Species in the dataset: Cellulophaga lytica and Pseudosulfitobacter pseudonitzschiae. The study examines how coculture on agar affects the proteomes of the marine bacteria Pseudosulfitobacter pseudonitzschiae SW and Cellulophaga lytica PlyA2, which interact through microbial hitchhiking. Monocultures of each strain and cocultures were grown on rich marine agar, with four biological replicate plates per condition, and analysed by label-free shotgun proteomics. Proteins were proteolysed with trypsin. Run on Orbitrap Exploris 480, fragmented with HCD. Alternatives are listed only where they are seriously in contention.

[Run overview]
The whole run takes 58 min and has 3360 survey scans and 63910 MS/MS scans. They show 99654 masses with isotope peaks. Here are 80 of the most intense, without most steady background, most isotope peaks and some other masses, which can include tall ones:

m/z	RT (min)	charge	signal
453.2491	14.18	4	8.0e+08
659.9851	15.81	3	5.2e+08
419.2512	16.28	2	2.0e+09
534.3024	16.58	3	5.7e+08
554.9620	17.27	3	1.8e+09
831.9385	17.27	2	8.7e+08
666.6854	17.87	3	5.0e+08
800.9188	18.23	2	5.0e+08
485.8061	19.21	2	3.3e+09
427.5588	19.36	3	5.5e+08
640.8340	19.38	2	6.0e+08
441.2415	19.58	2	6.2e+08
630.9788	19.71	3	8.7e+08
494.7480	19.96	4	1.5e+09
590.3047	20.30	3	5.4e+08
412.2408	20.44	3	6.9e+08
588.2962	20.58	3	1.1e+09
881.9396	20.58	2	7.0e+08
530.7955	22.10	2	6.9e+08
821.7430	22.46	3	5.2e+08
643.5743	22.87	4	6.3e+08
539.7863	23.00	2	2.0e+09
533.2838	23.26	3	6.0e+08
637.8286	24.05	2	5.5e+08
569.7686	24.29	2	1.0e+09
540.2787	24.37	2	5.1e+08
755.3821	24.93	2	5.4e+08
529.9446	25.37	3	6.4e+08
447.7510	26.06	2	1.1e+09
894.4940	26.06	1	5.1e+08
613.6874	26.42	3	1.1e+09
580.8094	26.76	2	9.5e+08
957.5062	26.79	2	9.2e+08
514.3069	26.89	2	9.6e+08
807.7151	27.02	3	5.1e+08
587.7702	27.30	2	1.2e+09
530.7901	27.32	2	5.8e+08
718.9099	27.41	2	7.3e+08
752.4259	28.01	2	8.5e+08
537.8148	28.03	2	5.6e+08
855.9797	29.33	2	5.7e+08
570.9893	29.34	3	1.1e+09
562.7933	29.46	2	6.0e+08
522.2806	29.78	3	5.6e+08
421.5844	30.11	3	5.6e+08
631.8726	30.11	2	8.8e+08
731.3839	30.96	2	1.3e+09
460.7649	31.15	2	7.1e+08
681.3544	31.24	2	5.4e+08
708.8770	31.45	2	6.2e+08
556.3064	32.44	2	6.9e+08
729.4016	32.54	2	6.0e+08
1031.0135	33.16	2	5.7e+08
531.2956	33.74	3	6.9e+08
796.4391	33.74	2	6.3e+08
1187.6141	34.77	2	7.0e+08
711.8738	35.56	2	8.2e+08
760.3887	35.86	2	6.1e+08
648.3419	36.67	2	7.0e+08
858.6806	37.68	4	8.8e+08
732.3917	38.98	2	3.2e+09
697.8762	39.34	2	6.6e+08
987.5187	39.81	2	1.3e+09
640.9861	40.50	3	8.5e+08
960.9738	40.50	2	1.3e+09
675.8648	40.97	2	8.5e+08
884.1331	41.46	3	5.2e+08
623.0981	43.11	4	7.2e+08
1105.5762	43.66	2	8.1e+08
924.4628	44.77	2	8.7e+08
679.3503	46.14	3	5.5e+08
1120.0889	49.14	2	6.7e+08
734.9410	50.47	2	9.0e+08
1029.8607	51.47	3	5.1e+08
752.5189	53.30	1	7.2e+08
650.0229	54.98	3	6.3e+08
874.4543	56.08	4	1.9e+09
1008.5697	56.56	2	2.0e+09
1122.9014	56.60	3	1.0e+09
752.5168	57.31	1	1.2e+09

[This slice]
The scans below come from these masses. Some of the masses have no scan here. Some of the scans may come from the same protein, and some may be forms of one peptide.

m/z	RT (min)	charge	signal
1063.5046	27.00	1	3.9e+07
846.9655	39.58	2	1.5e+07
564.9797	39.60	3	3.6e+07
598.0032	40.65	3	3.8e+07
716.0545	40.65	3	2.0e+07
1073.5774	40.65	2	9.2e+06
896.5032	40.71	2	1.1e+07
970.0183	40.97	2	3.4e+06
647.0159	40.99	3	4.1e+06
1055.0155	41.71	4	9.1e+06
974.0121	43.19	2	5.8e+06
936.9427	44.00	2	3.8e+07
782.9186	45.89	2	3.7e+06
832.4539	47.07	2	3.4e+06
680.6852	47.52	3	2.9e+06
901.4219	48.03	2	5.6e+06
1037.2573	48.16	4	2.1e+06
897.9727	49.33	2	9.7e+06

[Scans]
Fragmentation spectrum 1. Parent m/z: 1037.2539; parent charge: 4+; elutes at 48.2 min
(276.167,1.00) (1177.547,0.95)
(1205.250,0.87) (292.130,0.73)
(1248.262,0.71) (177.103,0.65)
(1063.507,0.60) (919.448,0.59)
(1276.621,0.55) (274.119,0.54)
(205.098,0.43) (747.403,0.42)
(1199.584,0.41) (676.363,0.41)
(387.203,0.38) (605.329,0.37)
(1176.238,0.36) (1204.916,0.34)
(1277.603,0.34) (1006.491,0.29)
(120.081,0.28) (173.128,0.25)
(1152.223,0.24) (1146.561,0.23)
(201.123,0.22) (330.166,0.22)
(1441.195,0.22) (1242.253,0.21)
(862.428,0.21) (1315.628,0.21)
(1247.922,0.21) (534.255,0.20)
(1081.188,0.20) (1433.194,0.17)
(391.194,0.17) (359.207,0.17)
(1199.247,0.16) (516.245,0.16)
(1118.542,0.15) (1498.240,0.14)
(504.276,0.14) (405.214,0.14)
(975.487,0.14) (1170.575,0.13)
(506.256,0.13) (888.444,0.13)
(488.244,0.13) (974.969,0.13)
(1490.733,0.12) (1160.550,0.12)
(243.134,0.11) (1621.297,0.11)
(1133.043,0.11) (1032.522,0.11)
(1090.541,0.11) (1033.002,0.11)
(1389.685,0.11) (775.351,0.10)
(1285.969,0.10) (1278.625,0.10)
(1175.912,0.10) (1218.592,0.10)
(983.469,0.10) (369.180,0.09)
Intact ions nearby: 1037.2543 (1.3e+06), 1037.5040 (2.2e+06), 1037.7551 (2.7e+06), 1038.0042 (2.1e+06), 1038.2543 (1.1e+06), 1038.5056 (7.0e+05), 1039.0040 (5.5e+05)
Explained peaks:
276.167 y2 +TR
391.194 y3 +D
504.276 y4 +I
605.329 y5 +T
676.363 y6 +A
747.403 y7 +A
862.428 y8 +D
919.448 y9 +G
1006.491 y10 +S
1063.507 y11 +G
1177.547 y12 +N
1276.621 y13 +V
1389.685 y14 +I
1490.733 y15 +T
974.969 y19++
1441.195 y28++
1118.542 y32+++
1152.223 y33+++ +T
1175.912 y34+++ +A
1204.916 y35+++ +S
1247.922 y36+++ +E
205.098 b2 +GF
292.130 b3 +S
405.214 b4 +L
534.255 b5 +E
330.166 y6-NH3++
274.119 b3-H2O
387.203 b4-H2O
516.245 b5-H2O
775.351 b8-H2O
888.444 b9-H2O
177.103 a2
1033.002 p-NH3++++
173.128 int SL-CO
201.123 int SL
243.134 int LE
120.081 imm(F)
1176.238 y34+++ 13C
1205.250 y35+++ 13C
1248.262 y36+++ 13C
Hits:
- GFSLESATLDMLGTCEKVSIDKDNTTIVNGSGDAATIDTR (probable)
Protein: Chaperonin GroEL (groEL, F0RCC5)

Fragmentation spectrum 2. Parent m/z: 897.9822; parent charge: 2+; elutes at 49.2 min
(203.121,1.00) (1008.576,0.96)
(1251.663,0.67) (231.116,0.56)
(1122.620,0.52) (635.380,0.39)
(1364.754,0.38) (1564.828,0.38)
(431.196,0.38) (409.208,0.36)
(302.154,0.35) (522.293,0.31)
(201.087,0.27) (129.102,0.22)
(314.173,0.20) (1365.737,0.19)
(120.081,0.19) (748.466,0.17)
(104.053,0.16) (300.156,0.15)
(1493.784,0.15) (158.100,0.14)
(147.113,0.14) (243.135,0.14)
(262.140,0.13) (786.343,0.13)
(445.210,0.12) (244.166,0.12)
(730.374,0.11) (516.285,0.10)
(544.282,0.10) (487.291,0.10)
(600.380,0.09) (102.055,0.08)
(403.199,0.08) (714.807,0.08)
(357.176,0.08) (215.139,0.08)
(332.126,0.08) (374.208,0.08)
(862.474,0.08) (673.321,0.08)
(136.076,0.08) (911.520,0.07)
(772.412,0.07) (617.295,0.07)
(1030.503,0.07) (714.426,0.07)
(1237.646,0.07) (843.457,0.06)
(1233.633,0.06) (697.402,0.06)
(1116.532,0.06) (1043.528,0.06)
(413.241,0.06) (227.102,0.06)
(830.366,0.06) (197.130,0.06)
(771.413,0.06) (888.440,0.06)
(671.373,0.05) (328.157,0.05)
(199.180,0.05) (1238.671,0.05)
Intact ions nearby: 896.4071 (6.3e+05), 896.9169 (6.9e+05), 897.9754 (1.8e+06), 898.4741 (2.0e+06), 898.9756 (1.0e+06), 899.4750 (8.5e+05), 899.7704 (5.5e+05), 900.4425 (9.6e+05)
Explained peaks:
147.113 y1 +K
262.140 y2 +D
409.208 y3 +F
522.293 y4 +L
635.380 y5 +L
748.466 y6 +I
911.520 y7 +Y
1008.576 y8 +P
1122.620 y9 +N
1251.663 y10 +E
1364.754 y11 +L
1493.784 y12 +E
1564.828 y13 +A
231.116 b2 +MV
302.154 b3 +A
431.196 b4 +E
544.282 b5 +L
673.321 b6 +E
129.102 y1-H2O
203.121 a2
403.199 a4
516.285 a5
201.087 int AE
215.139 int EL-CO
243.135 int EL
300.156 int VAE
314.173 int AEL
357.176 int LEN
374.208 int PYI
413.241 int VAEL
487.291 int PYIL
600.380 int PYILL
102.055 imm(E)
104.053 imm(M)
120.081 imm(F)
136.076 imm(Y)
Hits:
- MVAELENPYILLFDK (probable)
Protein: Chaperonin GroEL (groEL, F0RCC5)

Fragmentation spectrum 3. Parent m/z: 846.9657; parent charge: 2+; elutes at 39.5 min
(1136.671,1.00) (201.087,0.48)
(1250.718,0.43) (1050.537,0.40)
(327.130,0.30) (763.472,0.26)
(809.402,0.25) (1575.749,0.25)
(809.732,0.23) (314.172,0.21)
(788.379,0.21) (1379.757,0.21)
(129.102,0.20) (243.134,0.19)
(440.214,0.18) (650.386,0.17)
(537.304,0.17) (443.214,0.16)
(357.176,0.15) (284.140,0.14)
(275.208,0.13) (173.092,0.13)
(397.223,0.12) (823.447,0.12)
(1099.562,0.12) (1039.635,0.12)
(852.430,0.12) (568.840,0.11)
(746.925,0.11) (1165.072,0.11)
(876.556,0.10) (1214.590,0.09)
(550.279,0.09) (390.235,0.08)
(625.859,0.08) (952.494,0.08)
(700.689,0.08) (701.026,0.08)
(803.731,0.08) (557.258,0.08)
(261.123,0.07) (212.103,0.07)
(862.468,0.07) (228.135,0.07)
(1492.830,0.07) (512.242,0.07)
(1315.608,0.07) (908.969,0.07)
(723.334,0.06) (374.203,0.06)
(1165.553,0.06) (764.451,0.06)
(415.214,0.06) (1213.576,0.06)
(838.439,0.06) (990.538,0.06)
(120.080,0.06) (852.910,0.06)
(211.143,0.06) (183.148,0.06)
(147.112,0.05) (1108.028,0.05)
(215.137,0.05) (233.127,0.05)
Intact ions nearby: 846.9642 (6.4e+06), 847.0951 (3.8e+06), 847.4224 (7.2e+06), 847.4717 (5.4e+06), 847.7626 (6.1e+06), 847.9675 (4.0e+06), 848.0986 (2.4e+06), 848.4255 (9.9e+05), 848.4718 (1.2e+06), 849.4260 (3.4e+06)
Explained peaks:
147.112 y1 +K
275.208 y2 +K
390.235 y3 +D
537.304 y4 +F
650.386 y5 +L
763.472 y6 +L
876.556 y7 +I
1136.671 y9 +PY
568.840 y9++
1250.718 y10 +N
625.859 y10++
1379.757 y11 +E
1492.830 y12 +L
746.925 y12++
201.087 b2 +AE
314.172 b3 +L
443.214 b4 +E
557.258 b5 +N
129.102 y1-H2O
173.092 a2
212.103 int NP
215.137 int EL-CO
233.127 int PY-CO
243.134 int EL
261.123 int PY
357.176 int LEN
120.080 imm(F)
Hits:
- AELENPYILLFDKK (secure)
Protein: Chaperonin GroEL (groEL, F0RCC5)

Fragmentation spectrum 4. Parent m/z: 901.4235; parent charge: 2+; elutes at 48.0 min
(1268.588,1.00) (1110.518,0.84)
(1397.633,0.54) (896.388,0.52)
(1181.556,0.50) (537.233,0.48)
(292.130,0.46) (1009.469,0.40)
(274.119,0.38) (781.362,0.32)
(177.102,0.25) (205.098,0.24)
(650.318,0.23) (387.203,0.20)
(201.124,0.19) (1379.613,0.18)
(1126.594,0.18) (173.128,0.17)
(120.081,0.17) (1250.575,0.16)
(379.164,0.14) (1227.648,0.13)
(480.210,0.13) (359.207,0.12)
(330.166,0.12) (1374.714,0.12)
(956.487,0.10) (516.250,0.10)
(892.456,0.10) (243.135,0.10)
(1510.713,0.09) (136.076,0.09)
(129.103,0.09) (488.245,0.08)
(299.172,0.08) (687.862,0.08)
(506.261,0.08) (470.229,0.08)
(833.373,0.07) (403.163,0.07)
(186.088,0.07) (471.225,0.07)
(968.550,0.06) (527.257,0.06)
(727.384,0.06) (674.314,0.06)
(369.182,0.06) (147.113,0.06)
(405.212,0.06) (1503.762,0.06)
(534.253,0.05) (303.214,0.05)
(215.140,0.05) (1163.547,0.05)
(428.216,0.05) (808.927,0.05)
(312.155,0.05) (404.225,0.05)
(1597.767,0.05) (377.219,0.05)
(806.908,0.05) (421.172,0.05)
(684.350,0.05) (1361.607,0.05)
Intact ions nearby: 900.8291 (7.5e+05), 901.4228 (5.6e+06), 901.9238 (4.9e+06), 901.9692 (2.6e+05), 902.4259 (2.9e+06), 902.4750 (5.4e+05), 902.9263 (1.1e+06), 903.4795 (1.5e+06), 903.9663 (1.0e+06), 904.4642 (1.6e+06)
Compared with scan 1, this peptide measures about 2344.15 Da lighter. The peaks in common include that scan's b2, b3, b4 and b5.
Explained peaks:
147.113 y1 +K
379.164 y3 +CE
480.210 y4 +T
537.233 y5 +G
650.318 y6 +L
781.362 y7 +M
896.388 y8 +D
1009.469 y9 +L
1110.518 y10 +T
1181.556 y11 +A
1268.588 y12 +S
1397.633 y13 +E
1510.713 y14 +L
205.098 b2 +GF
292.130 b3 +S
405.212 b4 +L
534.253 b5 +E
129.103 y1-H2O
1163.547 y11-H2O
1250.575 y12-H2O
1379.613 y13-H2O
274.119 b3-H2O
387.203 b4-H2O
516.250 b5-H2O
674.314 b7-H2O
177.102 a2
377.219 a4
506.261 a5
173.128 int SL-CO
201.124 int SL
215.140 int TL
243.135 int LE
312.155 int SLE-H2O
330.166 int SLE
120.081 imm(F)
Hits:
- GFSLESATLDMLGTCEK (probable)
Protein: Chaperonin GroEL (groEL, F0RCC5)

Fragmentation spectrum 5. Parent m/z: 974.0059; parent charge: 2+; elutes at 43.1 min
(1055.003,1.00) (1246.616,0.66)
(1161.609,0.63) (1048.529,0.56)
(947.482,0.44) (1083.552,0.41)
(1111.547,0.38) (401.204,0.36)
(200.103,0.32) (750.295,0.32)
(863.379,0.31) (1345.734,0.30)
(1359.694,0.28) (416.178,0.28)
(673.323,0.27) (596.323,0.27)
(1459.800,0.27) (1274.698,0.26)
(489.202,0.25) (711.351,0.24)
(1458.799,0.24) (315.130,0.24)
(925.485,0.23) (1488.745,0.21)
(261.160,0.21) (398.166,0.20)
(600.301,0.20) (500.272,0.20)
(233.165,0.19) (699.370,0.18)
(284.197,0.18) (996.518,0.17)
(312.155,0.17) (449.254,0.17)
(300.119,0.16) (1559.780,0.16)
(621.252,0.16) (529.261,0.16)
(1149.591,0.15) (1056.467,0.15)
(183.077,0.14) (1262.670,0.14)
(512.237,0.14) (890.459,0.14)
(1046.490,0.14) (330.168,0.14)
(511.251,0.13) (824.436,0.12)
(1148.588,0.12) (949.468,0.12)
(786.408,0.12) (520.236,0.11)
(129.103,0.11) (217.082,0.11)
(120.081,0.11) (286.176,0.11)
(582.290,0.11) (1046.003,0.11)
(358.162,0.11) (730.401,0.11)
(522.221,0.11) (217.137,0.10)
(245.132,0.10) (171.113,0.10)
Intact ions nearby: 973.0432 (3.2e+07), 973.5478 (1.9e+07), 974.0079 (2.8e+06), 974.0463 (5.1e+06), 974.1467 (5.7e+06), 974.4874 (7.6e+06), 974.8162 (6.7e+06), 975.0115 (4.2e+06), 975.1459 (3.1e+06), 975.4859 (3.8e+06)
Explained peaks:
520.236 y4
890.459 y8
947.482 y9 +G
1048.529 y10 +T
1161.609 y11 +L
1274.698 y12 +I
1345.734 y13 +A
245.132 b2 +ML
489.202 b4 +ED
673.323 b6 +IA
786.408 b7 +I
416.178 y3-NH3
217.137 a2
312.155 int ISE-H2O
330.168 int ISE
358.162 int LED
Hits:
- MLEDIAILTGGTVISEER (probable)
Protein: Chaperonin GroEL (groEL, F0RCC5)

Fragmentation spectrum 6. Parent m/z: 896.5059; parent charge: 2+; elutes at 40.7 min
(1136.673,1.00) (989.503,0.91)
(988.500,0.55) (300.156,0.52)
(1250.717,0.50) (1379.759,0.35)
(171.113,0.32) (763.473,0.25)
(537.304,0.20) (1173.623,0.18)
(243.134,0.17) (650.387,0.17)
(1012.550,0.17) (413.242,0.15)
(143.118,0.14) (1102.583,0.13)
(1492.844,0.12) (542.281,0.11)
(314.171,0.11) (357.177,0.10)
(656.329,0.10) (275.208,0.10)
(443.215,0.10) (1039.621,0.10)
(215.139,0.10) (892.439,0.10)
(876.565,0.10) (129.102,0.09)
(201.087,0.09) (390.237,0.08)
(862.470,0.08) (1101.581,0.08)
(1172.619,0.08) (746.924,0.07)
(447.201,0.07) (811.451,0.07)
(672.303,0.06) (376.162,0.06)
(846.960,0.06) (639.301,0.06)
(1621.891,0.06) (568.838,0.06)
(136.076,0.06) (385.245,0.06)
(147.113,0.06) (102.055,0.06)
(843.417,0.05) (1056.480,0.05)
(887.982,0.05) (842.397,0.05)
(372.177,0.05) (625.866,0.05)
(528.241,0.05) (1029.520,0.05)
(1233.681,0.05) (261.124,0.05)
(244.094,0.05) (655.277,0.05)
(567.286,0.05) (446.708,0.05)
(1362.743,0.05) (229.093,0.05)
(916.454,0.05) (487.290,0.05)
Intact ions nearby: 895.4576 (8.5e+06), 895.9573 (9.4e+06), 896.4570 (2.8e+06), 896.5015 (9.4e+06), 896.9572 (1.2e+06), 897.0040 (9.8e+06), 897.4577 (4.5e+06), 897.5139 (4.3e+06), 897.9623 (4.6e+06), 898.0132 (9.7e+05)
Relative to scan 3, the neutral mass is about 99.08 Da heavier. Recurring here: scan 3's y7, y9, y9++, y10, y10++, y11, y12 and y12++. Moved by the same mass: scan 3's b3 to 413.242 (b4 here), b4 to 542.281 (b5 here), b5 to 656.329 (b6 here).
Explained peaks:
147.113 y1 +K
275.208 y2 +K
390.237 y3 +D
537.304 y4 +F
650.387 y5 +L
763.473 y6 +L
876.565 y7 +I
1039.621 y8 +Y
1136.673 y9 +P
568.838 y9++
1250.717 y10 +N
625.866 y10++
1379.759 y11 +E
1492.844 y12 +L
746.924 y12++
1621.891 y13 +E
811.451 y13++
846.960 y14++ +A
171.113 b2 +VA
300.156 b3 +E
413.242 b4 +L
542.281 b5 +E
656.329 b6 +N
916.454 b8 +PY
1029.520 b9 +I
129.102 y1-H2O
1233.681 y10-NH3
1362.743 y11-NH3
639.301 b6-NH3
143.118 a2
385.245 a4
887.982 p-NH3++
201.087 int AE
215.139 int EL-CO
243.134 int EL
244.094 int EN
261.124 int PY
314.171 int AEL
357.177 int LEN
372.177 int ELE
443.215 int AELE
487.290 int PYIL
102.055 imm(E)
136.076 imm(Y)
Hits:
- VAELENPYILLFDKK (probable)
Protein: Chaperonin GroEL (groEL, F0RCC5)

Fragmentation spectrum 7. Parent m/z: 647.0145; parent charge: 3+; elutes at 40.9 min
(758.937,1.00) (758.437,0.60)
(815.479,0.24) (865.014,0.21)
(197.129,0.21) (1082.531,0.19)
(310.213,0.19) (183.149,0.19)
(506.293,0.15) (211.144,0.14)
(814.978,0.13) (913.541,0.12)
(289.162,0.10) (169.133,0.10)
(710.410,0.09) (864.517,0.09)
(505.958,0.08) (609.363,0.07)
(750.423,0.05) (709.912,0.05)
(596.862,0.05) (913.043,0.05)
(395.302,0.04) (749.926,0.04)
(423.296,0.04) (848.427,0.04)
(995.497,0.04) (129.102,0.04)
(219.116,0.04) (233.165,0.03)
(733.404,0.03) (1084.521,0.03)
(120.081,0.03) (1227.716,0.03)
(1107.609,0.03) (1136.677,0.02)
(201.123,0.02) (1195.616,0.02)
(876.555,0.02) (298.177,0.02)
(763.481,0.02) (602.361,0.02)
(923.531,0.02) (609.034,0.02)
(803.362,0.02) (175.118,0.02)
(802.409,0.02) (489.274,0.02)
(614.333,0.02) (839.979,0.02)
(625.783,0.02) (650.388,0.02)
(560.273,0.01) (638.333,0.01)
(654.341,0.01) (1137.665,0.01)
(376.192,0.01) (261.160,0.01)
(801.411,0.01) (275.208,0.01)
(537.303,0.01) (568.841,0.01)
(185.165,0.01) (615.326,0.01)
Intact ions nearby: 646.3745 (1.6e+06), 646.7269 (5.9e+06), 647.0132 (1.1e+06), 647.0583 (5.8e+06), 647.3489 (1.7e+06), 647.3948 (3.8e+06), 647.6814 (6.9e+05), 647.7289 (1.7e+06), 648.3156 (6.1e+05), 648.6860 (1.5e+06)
Compared with scan 6, the neutral mass is about 147.02 Da heavier. Recurring here: that scan's y2, y4, y5, y6, y7, y9 and y9++. Shifted by that mass: that scan's b4 to 560.273 (b5 here), b6 to 803.362 (b7 here).
Explained peaks:
275.208 y2 +KK
537.303 y4 +FD
650.388 y5 +L
763.481 y6 +L
876.555 y7 +I
1136.677 y9 +PY
568.841 y9++
560.273 b5
803.362 b7 +EN
129.102 y1-H2O
219.116 a2
120.081 imm(F)
Hits:
- M[+15.9949]VAELENPYILLFDKK (probable)
Protein: Chaperonin GroEL (groEL, F0RCC5)

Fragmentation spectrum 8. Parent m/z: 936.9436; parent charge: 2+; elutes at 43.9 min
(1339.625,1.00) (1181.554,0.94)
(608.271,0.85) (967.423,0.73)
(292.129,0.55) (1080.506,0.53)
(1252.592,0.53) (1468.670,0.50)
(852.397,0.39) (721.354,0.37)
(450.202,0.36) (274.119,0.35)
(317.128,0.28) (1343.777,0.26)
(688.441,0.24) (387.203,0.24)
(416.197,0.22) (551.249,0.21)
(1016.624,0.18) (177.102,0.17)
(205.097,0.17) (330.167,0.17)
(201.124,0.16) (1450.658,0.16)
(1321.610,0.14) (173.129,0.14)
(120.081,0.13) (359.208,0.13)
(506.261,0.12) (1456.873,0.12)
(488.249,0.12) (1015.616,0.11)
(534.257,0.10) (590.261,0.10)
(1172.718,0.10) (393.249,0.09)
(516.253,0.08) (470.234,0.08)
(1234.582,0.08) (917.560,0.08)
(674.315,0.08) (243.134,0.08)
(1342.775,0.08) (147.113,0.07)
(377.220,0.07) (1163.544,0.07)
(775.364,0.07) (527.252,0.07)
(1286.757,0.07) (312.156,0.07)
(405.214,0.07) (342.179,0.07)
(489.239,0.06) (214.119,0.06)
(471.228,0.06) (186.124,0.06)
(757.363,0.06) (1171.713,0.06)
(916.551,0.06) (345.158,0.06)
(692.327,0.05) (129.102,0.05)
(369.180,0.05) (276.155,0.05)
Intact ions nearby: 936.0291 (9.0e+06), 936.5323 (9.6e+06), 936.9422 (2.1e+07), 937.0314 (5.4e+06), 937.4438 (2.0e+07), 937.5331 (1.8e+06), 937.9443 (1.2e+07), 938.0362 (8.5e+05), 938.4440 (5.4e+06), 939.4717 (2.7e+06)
Compared with scan 4, the neutral mass is about 71.04 Da heavier. The peaks in common include scan 4's b2, b3, b4, b5 and y1. Moved by the same mass: scan 4's y3 to 450.202, y4 to 551.249, y5 to 608.271, y6 to 721.354, y7 to 852.397.
Explained peaks:
147.113 y1 +K
276.155 y2 +E
450.202 y3 +C[+71.0371]
551.249 y4 +T
608.271 y5 +G
721.354 y6 +L
852.397 y7 +M
967.423 y8 +D
1080.506 y9 +L
1181.554 y10 +T
1252.592 y11 +A
1339.625 y12 +S
1468.670 y13 +E
205.097 b2 +GF
292.129 b3 +S
405.214 b4 +L
534.257 b5 +E
692.327 b7 +SA
129.102 y1-H2O
590.261 y5-H2O
1163.544 y10-H2O
1234.582 y11-H2O
1321.610 y12-H2O
1450.658 y13-H2O
274.119 b3-H2O
387.203 b4-H2O
674.315 b7-H2O
775.364 b8-H2O
177.102 a2
377.220 a4
506.261 a5
173.129 int SL-CO
201.124 int SL
243.134 int LE
312.156 int SLE-H2O
330.167 int SLE
120.081 imm(F)
Hits:
- GFSLESATLDMLGTC[+71.0371]EK (probable)
Protein: Chaperonin GroEL (groEL, F0RCC5)
Looks chimeric with: AMNVIGNGVVIDPVVFVK, 2+, precursor 936.03. Ions: b3 317.128, y3 393.249, b4 416.197, y6 688.441, b8 757.363, y8 916.551, y9 1015.616, y11 1171.713, y13 1342.775

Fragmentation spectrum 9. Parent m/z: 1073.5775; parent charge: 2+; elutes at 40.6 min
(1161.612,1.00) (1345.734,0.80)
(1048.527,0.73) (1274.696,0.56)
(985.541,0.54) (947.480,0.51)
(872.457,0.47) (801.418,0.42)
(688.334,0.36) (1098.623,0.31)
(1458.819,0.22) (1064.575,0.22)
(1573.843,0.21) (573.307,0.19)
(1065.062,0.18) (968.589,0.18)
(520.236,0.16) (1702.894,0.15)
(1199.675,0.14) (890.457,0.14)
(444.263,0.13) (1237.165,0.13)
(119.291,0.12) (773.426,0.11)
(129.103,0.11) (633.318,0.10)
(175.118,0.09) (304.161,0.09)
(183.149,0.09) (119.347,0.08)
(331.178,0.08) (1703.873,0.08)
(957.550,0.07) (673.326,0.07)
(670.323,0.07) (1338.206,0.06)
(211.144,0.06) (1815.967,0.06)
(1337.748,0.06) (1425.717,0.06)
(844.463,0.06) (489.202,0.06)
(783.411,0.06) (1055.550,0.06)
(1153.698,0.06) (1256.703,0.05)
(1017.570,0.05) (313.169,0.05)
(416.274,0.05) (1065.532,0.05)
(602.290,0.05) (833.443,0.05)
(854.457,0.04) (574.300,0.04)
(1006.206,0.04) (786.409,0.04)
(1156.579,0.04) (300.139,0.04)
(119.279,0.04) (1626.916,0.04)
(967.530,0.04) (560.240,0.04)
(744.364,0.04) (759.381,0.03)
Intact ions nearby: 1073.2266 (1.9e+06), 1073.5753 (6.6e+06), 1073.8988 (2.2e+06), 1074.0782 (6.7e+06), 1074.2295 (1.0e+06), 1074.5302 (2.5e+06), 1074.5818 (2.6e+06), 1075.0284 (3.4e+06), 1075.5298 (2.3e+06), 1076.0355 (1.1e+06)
Relative to scan 5, this peptide measures about 199.14 Da heavier. The peaks in common include scan 5's y4, y8, y9, y10, y11, y12 and y13. Moved by the same mass: that scan's b2 to 444.263 (b4 here), b4 to 688.334 (b6 here), b6 to 872.457 (b8 here), b7 to 985.541 (b9 here).
Explained peaks:
175.118 y1 +R
304.161 y2 +E
520.236 y4 +SE
633.318 y5 +I
833.443 y7 +TV
890.457 y8 +G
947.480 y9 +G
1048.527 y10 +T
1161.612 y11 +L
1274.696 y12 +I
1345.734 y13 +A
1458.819 y14 +I
1573.843 y15 +D
1702.894 y16 +E
1815.967 y17 +L
331.178 b3 +KAM
444.263 b4 +L
573.307 b5 +E
688.334 b6 +D
801.418 b7 +I
872.457 b8 +A
985.541 b9 +I
1098.623 b10 +L
1199.675 b11 +T
1256.703 b12 +G
1626.916 b16
313.169 b3-H2O
670.323 b6-H2O
783.411 b7-H2O
967.530 b9-H2O
773.426 a7
844.463 a8
957.550 a9
1064.575 p-H2O++
1065.062 p-NH3++
489.202 int MLED
Hits:
- KAMLEDIAILTGGTVISEER (secure)
Protein: Chaperonin GroEL (groEL, F0RCC5)

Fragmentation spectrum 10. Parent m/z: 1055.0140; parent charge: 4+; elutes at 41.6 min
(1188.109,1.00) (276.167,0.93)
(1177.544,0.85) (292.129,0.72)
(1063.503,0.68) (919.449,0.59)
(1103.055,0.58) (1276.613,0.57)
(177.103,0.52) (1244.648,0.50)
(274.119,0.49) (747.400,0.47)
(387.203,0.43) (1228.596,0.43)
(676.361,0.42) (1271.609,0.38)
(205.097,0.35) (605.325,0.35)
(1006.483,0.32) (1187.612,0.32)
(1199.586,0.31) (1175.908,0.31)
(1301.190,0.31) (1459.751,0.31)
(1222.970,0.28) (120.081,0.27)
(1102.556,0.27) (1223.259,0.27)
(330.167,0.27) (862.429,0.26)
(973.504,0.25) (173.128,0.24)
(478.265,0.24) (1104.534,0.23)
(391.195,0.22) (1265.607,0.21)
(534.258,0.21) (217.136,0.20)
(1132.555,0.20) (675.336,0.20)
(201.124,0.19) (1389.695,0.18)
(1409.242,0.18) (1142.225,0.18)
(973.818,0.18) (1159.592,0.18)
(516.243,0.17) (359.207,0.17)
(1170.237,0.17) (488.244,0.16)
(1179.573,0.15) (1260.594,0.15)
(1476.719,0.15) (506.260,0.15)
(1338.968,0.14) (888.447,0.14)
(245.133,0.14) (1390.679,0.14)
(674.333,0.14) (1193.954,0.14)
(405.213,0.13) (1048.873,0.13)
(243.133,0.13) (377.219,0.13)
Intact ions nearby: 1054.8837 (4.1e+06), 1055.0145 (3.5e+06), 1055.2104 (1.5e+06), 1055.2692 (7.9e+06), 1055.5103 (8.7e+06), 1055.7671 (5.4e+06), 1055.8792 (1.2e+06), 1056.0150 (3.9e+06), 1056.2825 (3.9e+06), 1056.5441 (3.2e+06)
Compared with scan 1, this peptide measures about 71.04 Da heavier. Shared peaks include scan 1's y7, y8, y9, y10, y11, y12, y13 and y14. Moved by the same mass, divided by the ion's charge: scan 1's y28++ to 1476.719, y32+++ to 1142.225, y33+++ to 1175.908, y34+++ to 1199.586, y35+++ to 1228.596.
Explained peaks:
276.167 y2 +TR
391.195 y3 +D
605.325 y5 +TI
676.361 y6 +A
747.400 y7 +A
862.429 y8 +D
919.449 y9 +G
1006.483 y10 +S
1063.503 y11 +G
1177.544 y12 +N
1276.613 y13 +V
1389.695 y14 +I
1132.555 y22++
1476.719 y28++
1104.534 y31+++ +DML
1142.225 y32+++ +L
1175.908 y33+++ +T
1199.586 y34+++ +A
1228.596 y35+++ +S
1271.609 y36+++ +E
205.097 b2 +GF
292.129 b3 +S
405.213 b4 +L
534.258 b5 +E
1265.607 b12
274.119 b3-H2O
387.203 b4-H2O
516.243 b5-H2O
888.447 b9-H2O
177.103 a2
377.219 a4
506.260 a5
173.128 int SL-CO
201.124 int SL
217.136 int ML-CO
243.133 int LE
245.133 int ML
330.167 int SLE
120.081 imm(F)
Hits:
- GFSLESATLDMLGTC[+71.0371]EKVSIDKDNTTIVNGSGDAATIDTR (probable)
Protein: Chaperonin GroEL (groEL, F0RCC5)

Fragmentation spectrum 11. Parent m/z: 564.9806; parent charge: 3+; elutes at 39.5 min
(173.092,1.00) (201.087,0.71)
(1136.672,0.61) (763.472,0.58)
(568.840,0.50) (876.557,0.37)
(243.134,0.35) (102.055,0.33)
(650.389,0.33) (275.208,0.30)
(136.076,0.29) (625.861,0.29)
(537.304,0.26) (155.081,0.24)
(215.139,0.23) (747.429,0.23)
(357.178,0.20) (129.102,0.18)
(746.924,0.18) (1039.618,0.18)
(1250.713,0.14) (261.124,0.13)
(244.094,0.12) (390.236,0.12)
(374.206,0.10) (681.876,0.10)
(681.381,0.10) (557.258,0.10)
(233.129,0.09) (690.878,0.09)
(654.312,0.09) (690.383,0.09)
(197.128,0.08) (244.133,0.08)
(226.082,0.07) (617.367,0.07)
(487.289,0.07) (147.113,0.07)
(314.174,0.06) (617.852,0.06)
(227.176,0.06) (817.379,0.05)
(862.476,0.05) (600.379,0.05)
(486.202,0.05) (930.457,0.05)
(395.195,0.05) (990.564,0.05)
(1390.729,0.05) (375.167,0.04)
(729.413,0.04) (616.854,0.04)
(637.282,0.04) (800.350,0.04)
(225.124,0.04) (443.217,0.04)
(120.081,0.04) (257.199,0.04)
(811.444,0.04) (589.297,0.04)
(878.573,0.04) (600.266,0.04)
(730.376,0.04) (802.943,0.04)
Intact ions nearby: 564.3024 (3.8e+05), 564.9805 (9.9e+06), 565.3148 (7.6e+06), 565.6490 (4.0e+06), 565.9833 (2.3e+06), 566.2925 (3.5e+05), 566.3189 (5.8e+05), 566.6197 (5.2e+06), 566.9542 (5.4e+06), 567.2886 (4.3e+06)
Same neutral mass as scan 3, at another charge and at about the same time. Shared peaks include that scan's y5, y6, y7, y9, y9++, y10, y10++ and y12++.
Explained peaks:
147.113 y1 +K
275.208 y2 +K
390.236 y3 +D
537.304 y4 +F
650.389 y5 +L
763.472 y6 +L
876.557 y7 +I
1039.618 y8 +Y
1136.672 y9 +P
568.840 y9++
1250.713 y10 +N
625.861 y10++
690.383 y11++ +E
746.924 y12++ +L
811.444 y13++ +E
201.087 b2 +AE
314.174 b3 +L
443.217 b4 +E
557.258 b5 +N
654.312 b6 +P
817.379 b7 +Y
930.457 b8 +I
129.102 y1-H2O
257.199 y2-H2O
616.854 y10-H2O++
681.381 y11-H2O++
681.876 y11-NH3++
637.282 b6-NH3
800.350 b7-NH3
173.092 a2
215.139 int EL-CO
225.124 int EL-H2O
226.082 int EN-H2O
227.176 int IL
233.129 int PY-CO
243.134 int EL
244.094 int EN
261.124 int PY
357.178 int LEN
374.206 int PYI
375.167 int NPY
487.289 int PYIL
600.379 int PYILL
102.055 imm(E)
120.081 imm(F)
136.076 imm(Y)
747.429 y12++ 13C
Hits:
- AELENPYILLFDKK (secure)
Protein: Chaperonin GroEL (groEL, F0RCC5)

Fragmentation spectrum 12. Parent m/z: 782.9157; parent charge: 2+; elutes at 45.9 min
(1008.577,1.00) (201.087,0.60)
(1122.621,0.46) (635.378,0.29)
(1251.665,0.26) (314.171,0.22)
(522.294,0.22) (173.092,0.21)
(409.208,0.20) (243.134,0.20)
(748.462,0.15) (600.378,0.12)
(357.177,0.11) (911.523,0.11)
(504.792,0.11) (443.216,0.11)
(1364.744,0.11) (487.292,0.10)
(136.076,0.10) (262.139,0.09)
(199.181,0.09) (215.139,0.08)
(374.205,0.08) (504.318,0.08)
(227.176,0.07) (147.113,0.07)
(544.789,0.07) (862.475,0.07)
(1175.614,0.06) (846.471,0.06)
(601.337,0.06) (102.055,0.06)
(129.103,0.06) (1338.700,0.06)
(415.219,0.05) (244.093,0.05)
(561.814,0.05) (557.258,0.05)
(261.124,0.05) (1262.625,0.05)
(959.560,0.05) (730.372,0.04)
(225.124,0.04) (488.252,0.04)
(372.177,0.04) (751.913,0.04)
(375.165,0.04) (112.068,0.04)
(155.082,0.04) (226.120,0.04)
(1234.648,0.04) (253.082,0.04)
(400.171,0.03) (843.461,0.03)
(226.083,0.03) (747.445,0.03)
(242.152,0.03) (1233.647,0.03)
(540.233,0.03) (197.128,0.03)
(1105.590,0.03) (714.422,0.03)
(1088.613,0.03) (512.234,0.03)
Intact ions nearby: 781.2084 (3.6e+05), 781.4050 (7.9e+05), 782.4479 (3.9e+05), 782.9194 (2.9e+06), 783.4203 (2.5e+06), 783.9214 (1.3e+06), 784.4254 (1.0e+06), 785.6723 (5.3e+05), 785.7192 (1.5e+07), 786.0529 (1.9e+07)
Relative to scan 3, the neutral mass is about 128.10 Da lighter. The peaks in common include scan 3's b2, b3, b4, b5 and y1. Shifted by that mass: scan 3's y3 to 262.139 (y2 here), y4 to 409.208 (y3 here), y5 to 522.294 (y4 here), y6 to 635.378 (y5 here), y7 to 748.462 (y6 here).
Explained peaks:
147.113 y1 +K
262.139 y2 +D
409.208 y3 +F
522.294 y4 +L
635.378 y5 +L
748.462 y6 +I
911.523 y7 +Y
1008.577 y8 +P
504.792 y8++
1122.621 y9 +N
561.814 y9++
1251.665 y10 +E
1364.744 y11 +L
201.087 b2 +AE
314.171 b3 +L
443.216 b4 +E
557.258 b5 +N
129.103 y1-H2O
1105.590 y9-NH3
1233.647 y10-H2O
1234.648 y10-NH3
540.233 b5-NH3
173.092 a2
415.219 a4
199.181 int IL-CO
215.139 int EL-CO
225.124 int EL-H2O
226.083 int EN-H2O
227.176 int IL
243.134 int EL
244.093 int EN
261.124 int PY
357.177 int LEN
372.177 int ELE
374.205 int PYI
375.165 int NPY
487.292 int PYIL
488.252 int NPYI
600.378 int PYILL
747.445 int PYILLF
102.055 imm(E)
136.076 imm(Y)
Hits:
- AELENPYILLFDK (secure)
Protein: Chaperonin GroEL (groEL, F0RCC5)

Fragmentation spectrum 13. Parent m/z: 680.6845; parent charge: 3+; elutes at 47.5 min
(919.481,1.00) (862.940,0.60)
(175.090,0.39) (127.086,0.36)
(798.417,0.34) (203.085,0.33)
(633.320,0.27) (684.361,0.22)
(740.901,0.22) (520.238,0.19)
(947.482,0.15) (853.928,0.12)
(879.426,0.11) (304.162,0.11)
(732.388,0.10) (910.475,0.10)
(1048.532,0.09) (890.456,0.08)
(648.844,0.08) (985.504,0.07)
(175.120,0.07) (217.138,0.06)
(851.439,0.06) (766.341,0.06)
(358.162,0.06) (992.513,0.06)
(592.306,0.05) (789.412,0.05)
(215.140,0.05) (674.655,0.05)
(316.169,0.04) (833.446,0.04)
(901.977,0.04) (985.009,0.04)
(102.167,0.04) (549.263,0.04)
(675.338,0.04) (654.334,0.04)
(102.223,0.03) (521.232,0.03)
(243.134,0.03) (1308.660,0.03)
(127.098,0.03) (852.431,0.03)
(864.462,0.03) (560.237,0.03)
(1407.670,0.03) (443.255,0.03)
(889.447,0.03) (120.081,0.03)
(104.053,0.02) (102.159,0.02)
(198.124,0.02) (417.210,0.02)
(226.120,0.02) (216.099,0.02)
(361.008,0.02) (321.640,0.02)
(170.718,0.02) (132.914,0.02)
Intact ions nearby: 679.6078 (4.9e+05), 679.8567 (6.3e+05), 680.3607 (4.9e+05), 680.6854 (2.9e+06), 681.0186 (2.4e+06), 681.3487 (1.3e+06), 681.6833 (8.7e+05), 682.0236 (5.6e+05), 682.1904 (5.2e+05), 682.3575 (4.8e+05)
Explained peaks: nothing assigned
Hits: unknown

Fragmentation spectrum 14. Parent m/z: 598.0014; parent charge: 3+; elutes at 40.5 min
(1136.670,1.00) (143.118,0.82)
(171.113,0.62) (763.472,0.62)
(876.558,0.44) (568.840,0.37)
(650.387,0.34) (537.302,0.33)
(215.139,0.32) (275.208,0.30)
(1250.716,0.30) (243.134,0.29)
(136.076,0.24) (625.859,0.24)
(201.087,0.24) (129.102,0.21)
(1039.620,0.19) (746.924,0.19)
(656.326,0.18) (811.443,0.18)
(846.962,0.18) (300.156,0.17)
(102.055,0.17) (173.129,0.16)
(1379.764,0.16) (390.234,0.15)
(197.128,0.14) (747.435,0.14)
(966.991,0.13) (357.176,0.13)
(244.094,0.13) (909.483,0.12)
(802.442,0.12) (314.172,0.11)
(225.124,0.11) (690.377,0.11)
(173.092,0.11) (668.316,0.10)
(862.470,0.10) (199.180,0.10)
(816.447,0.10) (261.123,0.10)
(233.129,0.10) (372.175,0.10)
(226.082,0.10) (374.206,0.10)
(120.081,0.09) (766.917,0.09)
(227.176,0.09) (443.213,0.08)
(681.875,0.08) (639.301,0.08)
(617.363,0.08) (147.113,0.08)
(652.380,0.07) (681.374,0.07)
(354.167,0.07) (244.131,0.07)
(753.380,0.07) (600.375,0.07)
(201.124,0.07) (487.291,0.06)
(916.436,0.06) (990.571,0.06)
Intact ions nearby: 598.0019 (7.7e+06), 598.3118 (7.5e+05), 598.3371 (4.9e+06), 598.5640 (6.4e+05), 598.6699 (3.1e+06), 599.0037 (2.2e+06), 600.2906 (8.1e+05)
Same neutral mass as scan 6, in a different charge state and at about the same time. Recurring here: scan 6's y9, y9++, y10, y10++, y11, y12++, y13++ and y14++.
Explained peaks:
147.113 y1 +K
275.208 y2 +K
390.234 y3 +D
537.302 y4 +F
650.387 y5 +L
763.472 y6 +L
876.558 y7 +I
1039.620 y8 +Y
1136.670 y9 +P
568.840 y9++
1250.716 y10 +N
625.859 y10++
1379.764 y11 +E
690.377 y11++
746.924 y12++ +L
811.443 y13++ +E
846.962 y14++ +A
171.113 b2 +VA
300.156 b3 +E
656.326 b6 +LEN
753.380 b7 +P
916.436 b8 +Y
129.102 y1-H2O
681.374 y11-H2O++
681.875 y11-NH3++
802.442 y13-H2O++
639.301 b6-NH3
143.118 a2
173.092 int AE-CO
199.180 int IL-CO
201.087 int AE
215.139 int EL-CO
225.124 int EL-H2O
226.082 int EN-H2O
227.176 int IL
233.129 int PY-CO
243.134 int EL
244.094 int EN
244.131 int DK
261.123 int PY
314.172 int AEL
354.167 int ELE-H2O
357.176 int LEN
372.175 int ELE
374.206 int PYI
443.213 int AELE
487.291 int PYIL
600.375 int PYILL
102.055 imm(E)
120.081 imm(F)
136.076 imm(Y)
Hits:
- VAELENPYILLFDKK (secure)
Protein: Chaperonin GroEL (groEL, F0RCC5)

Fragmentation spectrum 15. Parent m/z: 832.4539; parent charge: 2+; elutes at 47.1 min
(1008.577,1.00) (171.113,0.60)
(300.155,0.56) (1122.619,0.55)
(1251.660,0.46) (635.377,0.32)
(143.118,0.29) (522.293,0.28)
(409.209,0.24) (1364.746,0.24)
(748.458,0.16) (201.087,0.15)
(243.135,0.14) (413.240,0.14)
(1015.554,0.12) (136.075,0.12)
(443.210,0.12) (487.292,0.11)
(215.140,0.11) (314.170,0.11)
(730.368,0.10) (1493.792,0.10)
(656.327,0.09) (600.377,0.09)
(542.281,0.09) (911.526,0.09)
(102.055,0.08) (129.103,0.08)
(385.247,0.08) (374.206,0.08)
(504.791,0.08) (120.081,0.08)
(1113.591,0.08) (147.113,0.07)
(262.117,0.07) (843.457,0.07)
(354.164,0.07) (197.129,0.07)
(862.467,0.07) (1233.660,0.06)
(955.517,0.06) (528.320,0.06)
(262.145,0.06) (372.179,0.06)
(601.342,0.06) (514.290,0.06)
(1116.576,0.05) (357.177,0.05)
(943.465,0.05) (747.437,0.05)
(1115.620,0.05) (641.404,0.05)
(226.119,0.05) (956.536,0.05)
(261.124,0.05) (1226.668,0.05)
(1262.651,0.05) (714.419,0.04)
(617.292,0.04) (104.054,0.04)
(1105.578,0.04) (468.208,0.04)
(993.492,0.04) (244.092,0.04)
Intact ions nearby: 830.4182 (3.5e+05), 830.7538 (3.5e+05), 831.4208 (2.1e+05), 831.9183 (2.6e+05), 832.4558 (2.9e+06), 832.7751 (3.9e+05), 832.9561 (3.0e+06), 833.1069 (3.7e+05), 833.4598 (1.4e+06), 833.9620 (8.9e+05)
Against scan 12, the neutral mass is about 99.08 Da heavier. Recurring here: that scan's y5, y6, y7, y8, y8++, y9, y10 and y11. Moved by the same mass: scan 12's b2 to 300.155 (b3 here), b3 to 413.240 (b4 here), b4 to 542.281 (b5 here), b5 to 656.327 (b6 here).
Explained peaks:
147.113 y1 +K
409.209 y3 +FD
522.293 y4 +L
635.377 y5 +L
748.458 y6 +I
911.526 y7 +Y
1008.577 y8 +P
504.791 y8++
1122.619 y9 +N
1251.660 y10 +E
1364.746 y11 +L
1493.792 y12 +E
171.113 b2 +VA
300.155 b3 +E
413.240 b4 +L
542.281 b5 +E
656.327 b6 +N
129.103 y1-H2O
1233.660 y10-H2O
143.118 a2
385.247 a4
514.290 a5
201.087 int AE
215.140 int EL-CO
243.135 int EL
244.092 int EN
261.124 int PY
314.170 int AEL
354.164 int ELE-H2O
357.177 int LEN
372.179 int ELE
374.206 int PYI
487.292 int PYIL
600.377 int PYILL
102.055 imm(E)
120.081 imm(F)
136.075 imm(Y)
Hits:
- VAELENPYILLFDK (secure)
Protein: Chaperonin GroEL (groEL, F0RCC5)

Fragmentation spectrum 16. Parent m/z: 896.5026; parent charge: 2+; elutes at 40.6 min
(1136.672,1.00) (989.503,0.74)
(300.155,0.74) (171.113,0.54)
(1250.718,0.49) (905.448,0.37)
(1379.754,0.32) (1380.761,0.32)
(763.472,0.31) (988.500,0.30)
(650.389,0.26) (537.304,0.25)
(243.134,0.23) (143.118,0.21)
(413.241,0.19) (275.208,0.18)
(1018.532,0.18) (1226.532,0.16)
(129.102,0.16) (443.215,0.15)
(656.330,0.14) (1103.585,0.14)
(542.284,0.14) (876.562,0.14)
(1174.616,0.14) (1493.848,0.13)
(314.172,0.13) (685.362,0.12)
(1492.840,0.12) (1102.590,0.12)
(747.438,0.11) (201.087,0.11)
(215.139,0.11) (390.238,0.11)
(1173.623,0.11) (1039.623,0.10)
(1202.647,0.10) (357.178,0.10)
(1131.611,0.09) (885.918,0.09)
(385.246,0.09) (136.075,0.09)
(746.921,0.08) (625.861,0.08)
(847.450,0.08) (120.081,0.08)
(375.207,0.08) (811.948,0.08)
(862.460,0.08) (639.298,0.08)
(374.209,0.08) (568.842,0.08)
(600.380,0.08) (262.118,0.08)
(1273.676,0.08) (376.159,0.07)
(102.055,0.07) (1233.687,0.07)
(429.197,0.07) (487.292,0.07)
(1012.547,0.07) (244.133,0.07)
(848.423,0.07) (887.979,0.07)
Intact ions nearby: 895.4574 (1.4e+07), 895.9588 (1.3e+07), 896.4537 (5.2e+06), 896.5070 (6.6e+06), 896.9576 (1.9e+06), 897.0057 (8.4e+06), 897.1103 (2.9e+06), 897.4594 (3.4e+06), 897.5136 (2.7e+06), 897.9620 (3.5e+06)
The same precursor as scan 6 and at about the same time. The peaks in common include scan 6's y8, y9, y9++, y10, y10++, y11, y12 and y12++.
Explained peaks:
275.208 y2 +KK
390.238 y3 +D
537.304 y4 +F
650.389 y5 +L
763.472 y6 +L
876.562 y7 +I
1039.623 y8 +Y
1136.672 y9 +P
568.842 y9++
1250.718 y10 +N
625.861 y10++
1379.754 y11 +E
1492.840 y12 +L
746.921 y12++
171.113 b2 +VA
300.155 b3 +E
413.241 b4 +L
542.284 b5 +E
656.330 b6 +N
129.102 y1-H2O
1233.687 y10-NH3
639.298 b6-NH3
143.118 a2
385.246 a4
887.979 p-NH3++
201.087 int AE
215.139 int EL-CO
243.134 int EL
314.172 int AEL
357.178 int LEN
374.209 int PYI
443.215 int AELE
487.292 int PYIL
600.380 int PYILL
102.055 imm(E)
120.081 imm(F)
136.075 imm(Y)
1380.761 y11 13C
1493.848 y12 13C
Hits:
- VAELENPYILLFDKK (secure)
Protein: Chaperonin GroEL (groEL, F0RCC5)

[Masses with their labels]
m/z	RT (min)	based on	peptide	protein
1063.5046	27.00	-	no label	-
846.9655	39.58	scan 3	AELENPYILLFDKK	groEL
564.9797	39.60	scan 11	AELENPYILLFDKK	groEL
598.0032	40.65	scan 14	VAELENPYILLFDKK	groEL
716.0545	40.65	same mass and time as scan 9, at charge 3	KAMLEDIAILTGGTVISEER	groEL
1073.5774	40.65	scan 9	KAMLEDIAILTGGTVISEER	groEL
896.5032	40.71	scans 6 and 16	VAELENPYILLFDKK	groEL
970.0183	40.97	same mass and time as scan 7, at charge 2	M[+15.9949]VAELENPYILLFDKK	groEL
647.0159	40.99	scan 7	M[+15.9949]VAELENPYILLFDKK	groEL
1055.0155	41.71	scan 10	GFSLESATLDMLGTC[+71.0371]EKVSIDKDNTTIVNGSGDAATIDTR	groEL
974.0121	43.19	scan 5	MLEDIAILTGGTVISEER	groEL
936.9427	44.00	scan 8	GFSLESATLDMLGTC[+71.0371]EK	groEL
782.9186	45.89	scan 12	AELENPYILLFDK	groEL
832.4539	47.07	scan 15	VAELENPYILLFDK	groEL
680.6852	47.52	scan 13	no label	-
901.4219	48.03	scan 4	GFSLESATLDMLGTCEK	groEL
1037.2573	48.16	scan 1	GFSLESATLDMLGTCEKVSIDKDNTTIVNGSGDAATIDTR	groEL
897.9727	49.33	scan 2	MVAELENPYILLFDK	groEL

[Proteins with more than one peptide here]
- Scans 1, 2, 3, 4, 5, 6, 7, 8, 9, 10, 11, 12, 14, 15 and 16: 10 peptides of Chaperonin GroEL (groEL, F0RCC5). These scans cover residues 211-226 and 286-345 of its 544 residues.